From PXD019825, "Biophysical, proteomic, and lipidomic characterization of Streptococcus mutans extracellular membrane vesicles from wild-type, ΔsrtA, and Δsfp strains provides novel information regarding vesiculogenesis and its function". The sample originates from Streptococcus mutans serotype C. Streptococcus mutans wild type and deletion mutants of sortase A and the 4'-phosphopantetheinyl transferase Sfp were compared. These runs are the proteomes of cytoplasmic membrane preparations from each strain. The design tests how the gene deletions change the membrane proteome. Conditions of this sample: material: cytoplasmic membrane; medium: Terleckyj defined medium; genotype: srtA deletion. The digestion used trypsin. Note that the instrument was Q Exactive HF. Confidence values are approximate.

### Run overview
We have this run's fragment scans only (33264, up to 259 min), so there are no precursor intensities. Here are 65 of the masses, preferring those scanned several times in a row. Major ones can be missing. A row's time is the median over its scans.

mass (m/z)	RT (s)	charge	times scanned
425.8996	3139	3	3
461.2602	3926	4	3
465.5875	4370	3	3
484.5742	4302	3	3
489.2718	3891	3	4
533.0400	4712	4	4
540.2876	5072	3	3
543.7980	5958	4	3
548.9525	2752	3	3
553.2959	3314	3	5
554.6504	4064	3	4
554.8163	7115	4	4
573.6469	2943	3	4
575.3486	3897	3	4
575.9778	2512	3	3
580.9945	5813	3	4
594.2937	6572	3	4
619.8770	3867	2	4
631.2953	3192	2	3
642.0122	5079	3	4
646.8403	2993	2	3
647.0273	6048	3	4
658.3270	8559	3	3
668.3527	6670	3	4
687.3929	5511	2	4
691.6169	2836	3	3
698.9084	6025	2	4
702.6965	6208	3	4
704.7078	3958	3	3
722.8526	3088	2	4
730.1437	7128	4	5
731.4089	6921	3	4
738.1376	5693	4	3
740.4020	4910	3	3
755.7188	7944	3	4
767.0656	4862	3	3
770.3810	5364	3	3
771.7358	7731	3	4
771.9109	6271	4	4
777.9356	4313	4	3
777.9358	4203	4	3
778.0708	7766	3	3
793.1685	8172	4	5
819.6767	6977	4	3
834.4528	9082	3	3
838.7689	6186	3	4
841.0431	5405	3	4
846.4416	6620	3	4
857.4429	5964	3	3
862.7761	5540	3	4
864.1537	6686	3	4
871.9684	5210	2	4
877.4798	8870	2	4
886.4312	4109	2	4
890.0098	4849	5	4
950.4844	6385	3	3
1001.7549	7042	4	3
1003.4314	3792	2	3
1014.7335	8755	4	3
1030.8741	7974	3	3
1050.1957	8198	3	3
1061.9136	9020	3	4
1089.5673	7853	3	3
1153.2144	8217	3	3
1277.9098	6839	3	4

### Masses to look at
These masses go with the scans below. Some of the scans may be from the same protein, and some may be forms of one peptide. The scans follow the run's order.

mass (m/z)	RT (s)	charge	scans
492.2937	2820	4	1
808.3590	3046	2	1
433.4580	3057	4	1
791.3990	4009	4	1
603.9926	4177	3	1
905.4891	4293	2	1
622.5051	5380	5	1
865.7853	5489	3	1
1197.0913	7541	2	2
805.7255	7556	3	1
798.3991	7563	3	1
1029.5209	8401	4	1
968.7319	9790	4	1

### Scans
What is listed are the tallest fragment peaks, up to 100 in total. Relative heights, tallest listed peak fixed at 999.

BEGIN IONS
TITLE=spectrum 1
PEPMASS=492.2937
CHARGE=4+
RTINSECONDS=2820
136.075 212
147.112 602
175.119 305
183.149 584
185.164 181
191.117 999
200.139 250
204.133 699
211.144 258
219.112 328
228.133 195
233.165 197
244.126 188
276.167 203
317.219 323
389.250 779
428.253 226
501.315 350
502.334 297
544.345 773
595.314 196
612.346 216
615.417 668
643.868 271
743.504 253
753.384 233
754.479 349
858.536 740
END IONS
What each peak is:
y1 +K	147.112
y2 +G	204.133
y3 +I	317.219
y5 +VQ	544.345
y7 +PI	754.479
b2 +AF	219.112
y4-NH3	428.253
a2	191.117
internal FLK	389.250
Peptide: AFLKSEAHSLKPIVQIGK [90%]

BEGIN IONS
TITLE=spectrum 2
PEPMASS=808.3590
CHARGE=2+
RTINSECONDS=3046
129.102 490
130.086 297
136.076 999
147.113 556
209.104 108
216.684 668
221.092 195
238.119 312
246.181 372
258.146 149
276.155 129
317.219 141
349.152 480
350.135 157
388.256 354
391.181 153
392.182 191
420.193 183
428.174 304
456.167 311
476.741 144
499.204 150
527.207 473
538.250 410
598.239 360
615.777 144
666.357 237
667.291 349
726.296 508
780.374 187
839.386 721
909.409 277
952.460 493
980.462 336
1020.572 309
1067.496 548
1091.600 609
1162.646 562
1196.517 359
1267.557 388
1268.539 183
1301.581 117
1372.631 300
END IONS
What each peak is:
y1 +K	147.113
y2 +E	276.155
y3 +D	391.181
y4 +F	538.250
y5 +E	667.291
y6 +I	780.374
y7 +E	909.409
y8 +A	980.462
y9 +S	1067.496
y10 +E	1196.517
y11 +A	1267.557
b2 +YG	221.092
b3 +Q	349.152
b4 +A	420.193
y1-H2O	129.102
y1-NH3	130.086
y2-H2O	258.146
Y immonium	136.076
Peptide: YGQAESAEIEFDEK [99%]

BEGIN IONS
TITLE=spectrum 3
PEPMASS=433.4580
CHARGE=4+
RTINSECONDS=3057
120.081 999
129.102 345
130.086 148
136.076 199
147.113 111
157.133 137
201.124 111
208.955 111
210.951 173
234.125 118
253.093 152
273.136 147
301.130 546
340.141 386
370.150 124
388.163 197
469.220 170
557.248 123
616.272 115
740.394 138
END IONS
What each peak is:
y1 +K	147.113
y6	740.394
b2 +HY	301.130
b3 +S	388.163
b5 +VE	616.272
y1-H2O	129.102
y1-NH3	130.086
b3-H2O	370.150
b4-H2O	469.220
a2	273.136
internal HD	253.093
F immonium	120.081
Y immonium	136.076
Peptide: HYSVENFNLDIHDK [90%]

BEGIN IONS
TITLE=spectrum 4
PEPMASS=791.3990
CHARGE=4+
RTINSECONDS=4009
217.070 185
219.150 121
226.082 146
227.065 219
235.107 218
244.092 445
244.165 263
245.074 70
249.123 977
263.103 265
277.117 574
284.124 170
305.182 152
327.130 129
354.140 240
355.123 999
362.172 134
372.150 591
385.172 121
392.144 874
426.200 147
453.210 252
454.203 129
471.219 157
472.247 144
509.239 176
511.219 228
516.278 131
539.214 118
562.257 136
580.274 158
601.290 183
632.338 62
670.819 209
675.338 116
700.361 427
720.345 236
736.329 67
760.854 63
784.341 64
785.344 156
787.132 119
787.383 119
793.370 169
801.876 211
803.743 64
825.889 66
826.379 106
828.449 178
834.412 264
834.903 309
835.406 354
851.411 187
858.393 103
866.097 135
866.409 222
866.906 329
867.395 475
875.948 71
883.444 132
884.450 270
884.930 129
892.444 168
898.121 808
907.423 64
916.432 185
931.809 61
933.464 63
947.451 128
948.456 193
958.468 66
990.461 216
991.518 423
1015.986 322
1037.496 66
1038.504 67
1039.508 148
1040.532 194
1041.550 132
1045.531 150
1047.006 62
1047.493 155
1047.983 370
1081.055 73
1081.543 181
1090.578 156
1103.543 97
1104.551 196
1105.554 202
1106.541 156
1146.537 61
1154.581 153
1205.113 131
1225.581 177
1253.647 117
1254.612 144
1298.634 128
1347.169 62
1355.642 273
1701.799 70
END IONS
What each peak is:
y2 +PK	244.165
y4 +NN	472.247
y5 +E	601.290
y6 +V	700.361
y7 +K	828.449
y8 +Y	991.518
y9 +V	1090.578
y10 +Y	1253.647
y17++	1045.531
y18++ +A	1081.055
y19++ +F	1154.581
y20++ +T	1205.113
y20+++	803.743
y23+++ +PGE	898.121
b2 +QD	244.092
b3 +Q	372.150
b4 +V	471.219
b2-H2O	226.082
b2-NH3	227.065
b3-H2O	354.140
b3-NH3	355.123
b4-H2O	453.210
b7-H2O	736.329
parent-NH3++++	787.132
internal PGE	284.124
internal PGET	385.172
internal YVY	426.200
parent-NH3++++ isotope	787.383
Peptide: QDQVPGETFASHDRIEVYVYKVENNPK [90%]

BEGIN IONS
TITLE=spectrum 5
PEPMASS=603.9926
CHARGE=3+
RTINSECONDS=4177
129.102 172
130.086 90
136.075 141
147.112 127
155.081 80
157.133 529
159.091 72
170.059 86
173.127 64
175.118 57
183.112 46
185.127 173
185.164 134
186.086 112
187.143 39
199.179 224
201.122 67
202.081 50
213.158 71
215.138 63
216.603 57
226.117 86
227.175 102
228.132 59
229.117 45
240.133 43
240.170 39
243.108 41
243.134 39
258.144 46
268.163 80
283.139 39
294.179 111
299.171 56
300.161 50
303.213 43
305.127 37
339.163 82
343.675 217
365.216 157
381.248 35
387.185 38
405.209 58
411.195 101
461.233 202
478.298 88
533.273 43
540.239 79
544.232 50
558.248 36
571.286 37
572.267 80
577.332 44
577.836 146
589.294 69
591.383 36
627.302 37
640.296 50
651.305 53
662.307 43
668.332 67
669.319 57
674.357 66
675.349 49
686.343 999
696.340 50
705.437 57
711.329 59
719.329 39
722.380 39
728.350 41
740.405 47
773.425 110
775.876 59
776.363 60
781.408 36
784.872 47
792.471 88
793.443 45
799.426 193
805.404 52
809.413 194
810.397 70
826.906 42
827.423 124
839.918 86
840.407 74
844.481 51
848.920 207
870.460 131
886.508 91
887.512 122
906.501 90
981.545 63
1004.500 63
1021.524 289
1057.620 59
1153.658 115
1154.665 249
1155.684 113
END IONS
What each peak is:
y1 +K	147.112
y4 +GQE	461.233
y5 +Q	589.294
y6 +P	686.343
y6++	343.675
y7 +L	799.426
y8 +A	870.460
y15+++	533.273
b2 +LV	213.158
b6	627.302
b8 +LS	827.423
y1-H2O	129.102
y1-NH3	130.086
y2-H2O	258.144
y3-NH3	387.185
y5-H2O	571.286
y5-NH3	572.267
y6-H2O	668.332
y6-NH3	669.319
y7-H2O	781.408
b7-H2O	722.380
b8-H2O	809.413
b8-NH3	810.397
a2	185.164
internal PQG	283.139
internal PQGQ	411.195
internal PQGQE	540.239
Peptide: LVNQDGLSLALPQGQEK [99%]
Likely co-fragmented peptide: ALDNSNLLAFK [z=2] - b2 185.127, y2 294.179, y3 365.216, y4 478.298, y5 591.383, b7 728.350, y8 906.501, y9 1021.524

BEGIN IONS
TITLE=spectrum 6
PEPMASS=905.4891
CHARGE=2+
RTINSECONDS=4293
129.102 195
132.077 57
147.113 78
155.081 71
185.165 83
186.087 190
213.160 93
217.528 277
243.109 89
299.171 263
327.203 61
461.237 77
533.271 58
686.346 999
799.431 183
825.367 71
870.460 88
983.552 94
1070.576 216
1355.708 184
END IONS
Same neutral mass as scan 5, in a different charge state, but 2 min later. Recurring here: that scan's b2, y1, y4, y6, y7 and y8.
What each peak is:
y1 +K	147.113
y4 +GQE	461.237
y6 +PQ	686.346
y7 +L	799.431
y8 +A	870.460
y9 +L	983.552
y10 +S	1070.576
y13 +DGL	1355.708
b2 +LV	213.160
b3 +N	327.203
y1-H2O	129.102
a2	185.165
internal QG	186.087
internal NQ	243.109
Peptide: LVNQDGLSLALPQGQEK [99%]

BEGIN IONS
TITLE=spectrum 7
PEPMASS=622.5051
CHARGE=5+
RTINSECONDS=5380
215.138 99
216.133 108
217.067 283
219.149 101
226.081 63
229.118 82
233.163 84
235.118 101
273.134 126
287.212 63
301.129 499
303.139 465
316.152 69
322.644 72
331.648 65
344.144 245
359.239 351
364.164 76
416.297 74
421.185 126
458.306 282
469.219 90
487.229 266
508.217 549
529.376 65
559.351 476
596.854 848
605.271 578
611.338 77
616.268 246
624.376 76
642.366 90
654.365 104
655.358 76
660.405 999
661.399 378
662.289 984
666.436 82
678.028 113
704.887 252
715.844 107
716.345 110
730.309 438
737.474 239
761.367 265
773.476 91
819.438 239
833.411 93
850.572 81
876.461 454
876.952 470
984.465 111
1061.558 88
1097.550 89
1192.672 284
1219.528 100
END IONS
What each peak is:
y3 +C[+57.0215]GK	364.164
y4 +G	421.185
y5 +S	508.217
y6 +P	605.271
y6++	303.139
y7 +G	662.289
y7++	331.648
y8 +V	761.367
b2 +HY	301.129
b4 +SV	487.229
b5 +E	616.268
b6 +N	730.309
b10	1219.528
y7-H2O++	322.644
b4-H2O	469.219
a2	273.134
internal SVE	316.152
Peptide: HYSVENFNLDIHDKEFIVFVGPSGC[+57.0215]GK [90%]
Likely co-fragmented peptide: SKPHVNIGTIGHVDHGKTTLTAAITTVLAR [z=5] - b2 216.133, y3 359.239, y4 458.306, y5 559.351, y6 660.405

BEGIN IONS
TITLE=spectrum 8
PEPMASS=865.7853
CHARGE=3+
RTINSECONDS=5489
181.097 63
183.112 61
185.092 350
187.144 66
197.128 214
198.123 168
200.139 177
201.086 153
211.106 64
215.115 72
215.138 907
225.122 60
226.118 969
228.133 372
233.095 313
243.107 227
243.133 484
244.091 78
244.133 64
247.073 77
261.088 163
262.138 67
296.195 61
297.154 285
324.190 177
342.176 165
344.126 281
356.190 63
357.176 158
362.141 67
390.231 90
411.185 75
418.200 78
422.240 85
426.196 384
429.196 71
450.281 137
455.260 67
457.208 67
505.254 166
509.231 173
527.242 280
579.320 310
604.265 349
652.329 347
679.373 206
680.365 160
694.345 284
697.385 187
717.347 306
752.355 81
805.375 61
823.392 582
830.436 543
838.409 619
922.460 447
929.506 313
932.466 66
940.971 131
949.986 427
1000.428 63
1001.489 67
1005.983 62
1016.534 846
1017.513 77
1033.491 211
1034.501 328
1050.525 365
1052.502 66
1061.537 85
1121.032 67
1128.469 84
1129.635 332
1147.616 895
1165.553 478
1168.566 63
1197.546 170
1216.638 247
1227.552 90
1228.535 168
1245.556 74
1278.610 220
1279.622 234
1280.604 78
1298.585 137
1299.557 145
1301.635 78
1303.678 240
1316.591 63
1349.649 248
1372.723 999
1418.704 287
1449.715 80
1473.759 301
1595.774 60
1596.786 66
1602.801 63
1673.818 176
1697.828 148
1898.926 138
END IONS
What each peak is:
y2 +DK	262.138
y3 +K	390.231
y4 +D	505.254
y5 +F	652.329
y6 +W	838.409
y9 +PVI	1147.616
y11 +PQ	1372.723
y12 +T	1473.759
y13 +E	1602.801
y16++ +PQA	949.986
b2 +EL	243.133
b6	697.385
y2-H2O	244.133
y16-H2O++	940.971
b2-H2O	225.122
b3-H2O	324.190
b6-H2O	679.373
b6-NH3	680.365
a2	215.138
internal PQA	297.154
internal VQN	342.176
internal QNL	356.190
internal PQPV	422.240
internal PQAE	426.196
internal LVQN	455.260
internal PQAET	527.242
Peptide: ELVQNLPQAETPQPVIWFDKDK [99%]
Likely co-fragmented peptide: EMTLNDGHTFVALDQVEDEFKR [z=3] - b2 261.088, y3 450.281, y4 579.320, y5 694.345, y6 823.392, y7 922.460, b11 1245.556, b12 1316.591

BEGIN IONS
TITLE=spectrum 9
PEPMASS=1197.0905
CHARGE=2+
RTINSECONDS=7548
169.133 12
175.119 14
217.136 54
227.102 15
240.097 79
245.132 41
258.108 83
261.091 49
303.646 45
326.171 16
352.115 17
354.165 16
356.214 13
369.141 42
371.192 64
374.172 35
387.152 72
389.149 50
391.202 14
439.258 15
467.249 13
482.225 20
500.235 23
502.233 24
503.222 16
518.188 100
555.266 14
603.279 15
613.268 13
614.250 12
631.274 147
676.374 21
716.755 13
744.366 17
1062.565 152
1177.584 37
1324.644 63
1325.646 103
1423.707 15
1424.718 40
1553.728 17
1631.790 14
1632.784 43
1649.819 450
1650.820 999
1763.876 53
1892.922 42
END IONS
What each peak is:
y1 +R	175.119
y6	676.374
y10	1062.565
y11 +D	1177.584
y12 +F	1324.644
y13 +V	1423.707
y15 +PE	1649.819
b2 +IM	245.132
b3 +E	374.172
b4 +Q	502.233
b5 +E	631.274
b6 +I	744.366
y15-H2O	1631.790
y15-NH3	1632.784
b5-H2O	613.268
b5-NH3	614.250
a2	217.136
a5	603.279
internal PEV	326.171
internal EQE-H2O	369.141
internal QEI	371.192
internal EQE	387.152
internal MEQ	389.149
internal IPEV	439.258
internal EQEI	500.235
internal MEQE	518.188
Peptide: IMEQEIPEVFDGTVEIMSVAR [99%]

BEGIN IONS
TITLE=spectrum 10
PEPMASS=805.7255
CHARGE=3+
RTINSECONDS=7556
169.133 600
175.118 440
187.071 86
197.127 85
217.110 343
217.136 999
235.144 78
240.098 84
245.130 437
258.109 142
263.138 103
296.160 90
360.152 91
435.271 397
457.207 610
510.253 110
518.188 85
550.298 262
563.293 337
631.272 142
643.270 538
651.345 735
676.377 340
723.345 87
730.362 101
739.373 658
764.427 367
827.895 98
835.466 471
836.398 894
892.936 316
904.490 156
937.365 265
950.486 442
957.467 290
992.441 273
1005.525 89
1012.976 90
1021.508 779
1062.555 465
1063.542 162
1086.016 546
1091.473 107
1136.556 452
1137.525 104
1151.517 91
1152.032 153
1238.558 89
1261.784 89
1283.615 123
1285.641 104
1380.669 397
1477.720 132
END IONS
Relative to scan 9, the neutral mass is about 21.99 Da heavier. Recurring here: that scan's b2, b5, y1, y6 and y10.
What each peak is:
y1 +R	175.118
y5	563.293
y6 +I	676.377
y8 +VE	904.490
y9 +T	1005.525
y10 +G	1062.555
y15++	836.398
y16++ +I	892.936
y17++ +E	957.467
y18++ +Q	1021.508
y19++ +E	1086.016
y20++ +M	1151.517
b2 +IM	245.130
b5 +EQE	631.272
b8 +IPE[+21.9819]	992.441
b10 +VF	1238.558
y15-NH3++	827.895
y18-NH3++	1012.976
a2	217.136
internal EQ-H2O	240.098
internal EQ	258.109
internal MEQE	518.188
Peptide: IMEQEIPEVFDGTVEIMSVAR with a sodium ion in place of a proton (+21.982 Da) (unlocalised) [90%]

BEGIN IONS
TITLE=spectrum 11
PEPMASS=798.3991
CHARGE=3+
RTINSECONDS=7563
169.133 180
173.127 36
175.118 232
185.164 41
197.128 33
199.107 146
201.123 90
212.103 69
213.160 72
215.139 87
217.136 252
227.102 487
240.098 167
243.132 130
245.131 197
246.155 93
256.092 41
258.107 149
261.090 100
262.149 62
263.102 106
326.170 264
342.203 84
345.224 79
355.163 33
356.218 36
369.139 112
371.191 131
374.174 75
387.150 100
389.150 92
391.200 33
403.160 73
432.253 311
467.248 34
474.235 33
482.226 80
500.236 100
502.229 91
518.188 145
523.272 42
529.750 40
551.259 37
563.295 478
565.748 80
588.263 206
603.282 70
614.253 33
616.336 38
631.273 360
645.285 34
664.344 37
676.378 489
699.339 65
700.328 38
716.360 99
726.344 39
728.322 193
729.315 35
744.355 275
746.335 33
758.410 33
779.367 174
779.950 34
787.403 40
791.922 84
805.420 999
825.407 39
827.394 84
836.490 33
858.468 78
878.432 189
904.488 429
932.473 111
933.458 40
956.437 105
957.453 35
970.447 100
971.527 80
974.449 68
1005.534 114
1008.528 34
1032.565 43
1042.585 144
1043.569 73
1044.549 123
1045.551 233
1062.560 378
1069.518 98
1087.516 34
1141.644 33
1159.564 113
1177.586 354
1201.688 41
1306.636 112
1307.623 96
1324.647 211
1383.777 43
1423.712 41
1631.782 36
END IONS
Same neutral mass as scan 9, at another charge and at about the same time. Recurring here: scan 9's b5, b6, y1, y6, y10, y11, y12 and y13.
What each peak is:
y1 +R	175.118
y2 +A	246.155
y3 +V	345.224
y4 +S	432.253
y5 +M	563.295
y6 +I	676.378
y7 +E	805.420
y8 +V	904.488
y9 +T	1005.534
y10 +G	1062.560
y11 +D	1177.586
y12 +F	1324.647
y13 +V	1423.712
y15++ +PE	825.407
b2 +IM	245.131
b3 +E	374.174
b4 +Q	502.229
b5 +E	631.273
b6 +I	744.355
b8 +PE	970.447
b9 +V	1069.518
y7-H2O	787.403
y10-H2O	1044.549
y10-NH3++	523.272
y11-H2O	1159.564
y12-H2O	1306.636
y12-NH3	1307.623
b6-H2O	726.344
a2	217.136
a4	474.235
a5	603.282
a6	716.360
internal TV-CO	173.127
internal PE-CO	199.107
internal TV	201.123
internal EI-CO	215.139
internal PE	227.102
internal EQ-H2O	240.098
internal EI	243.132
internal EQ	258.107
internal ME	261.090
internal FD	263.102
internal PEV	326.170
internal VEI	342.203
internal EQE-H2O	369.139
internal QEI	371.191
internal EQE	387.150
internal EQEI	500.236
internal MEQE	518.188
internal PEVFD	588.263
internal PEVFDG	645.285
Peptide: IMEQEIPEVFDGTVEIMSVAR [99%]

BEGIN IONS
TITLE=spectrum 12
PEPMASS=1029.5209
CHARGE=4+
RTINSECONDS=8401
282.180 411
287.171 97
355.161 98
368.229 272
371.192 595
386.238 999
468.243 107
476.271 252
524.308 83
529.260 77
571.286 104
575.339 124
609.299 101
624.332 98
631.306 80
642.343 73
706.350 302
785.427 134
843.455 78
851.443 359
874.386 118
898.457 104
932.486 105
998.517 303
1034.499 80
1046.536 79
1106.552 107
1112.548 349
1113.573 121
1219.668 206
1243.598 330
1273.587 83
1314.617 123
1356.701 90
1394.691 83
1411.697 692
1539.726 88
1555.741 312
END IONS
What each peak is:
y4	476.271
y5 +V	575.339
y7 +FE	851.443
y8 +F	998.517
y9 +N	1112.548
y10 +M	1243.598
y12 +PA	1411.697
y12++	706.350
y14 +GS	1555.741
b3 +IEQ	371.192
b6 +IGT	642.343
b6-H2O	624.332
internal PQE	355.161
internal PQEL	468.243
internal PQELY	631.306
Peptide: IEQIGTPQELYNEPANKFVAGFIGSPAMNFFEVTVEK [90%]

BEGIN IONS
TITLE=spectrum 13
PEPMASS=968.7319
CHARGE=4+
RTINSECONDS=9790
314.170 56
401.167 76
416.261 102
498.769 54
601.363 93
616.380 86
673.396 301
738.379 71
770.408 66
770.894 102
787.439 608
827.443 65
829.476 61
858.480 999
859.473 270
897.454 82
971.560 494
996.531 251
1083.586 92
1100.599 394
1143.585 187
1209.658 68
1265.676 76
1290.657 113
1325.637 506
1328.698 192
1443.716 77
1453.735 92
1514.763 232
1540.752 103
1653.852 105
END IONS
What each peak is: nothing assigned
Peptide: unassigned

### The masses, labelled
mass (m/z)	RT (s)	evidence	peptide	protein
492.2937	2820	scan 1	AFLKSEAHSLKPIVQIGK	CRM domain-containing protein (Q8DSI5)
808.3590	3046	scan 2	YGQAESAEIEFDEK	nusA
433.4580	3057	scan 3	HYSVENFNLDIHDK	ugpC
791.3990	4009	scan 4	QDQVPGETFASHDRIEVYVYKVENNPK	nusA
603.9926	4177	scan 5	LVNQDGLSLALPQGQEK	ugpC
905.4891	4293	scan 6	LVNQDGLSLALPQGQEK	ugpC
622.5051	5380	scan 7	HYSVENFNLDIHDKEFIVFVGPSGC[+57.0215]GK	ugpC
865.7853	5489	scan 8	ELVQNLPQAETPQPVIWFDKDK	Oxalate decarboxylase family bicupin (A0AAX1K1N7)
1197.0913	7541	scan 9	IMEQEIPEVFDGTVEIMSVAR	nusA
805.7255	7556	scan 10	IMEQEIPEVFDGTVEIMSVAR, carrying a sodium ion in place of a proton (+21.982 Da) at an undetermined site	nusA
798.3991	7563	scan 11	IMEQEIPEVFDGTVEIMSVAR	nusA
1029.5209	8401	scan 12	IEQIGTPQELYNEPANKFVAGFIGSPAMNFFEVTVEK	ugpC
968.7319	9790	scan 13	unassigned	-

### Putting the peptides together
- Scans 2, 4, 9, 10 and 11: 3 peptides of Transcription termination/antitermination protein NusA (nusA, A0AAX1K075). These scans cover residues 39-52, 164-190 and 207-227 of its 397 residues.
- Scans 3, 5, 6, 7 and 12: 4 peptides of Sn-glycerol-3-phosphate ABC transporter ATP-binding protein UgpC (ugpC, A0AAX1K3J9). These scans cover residues 18-44, 224-260 and 263-279 of its 377 residues.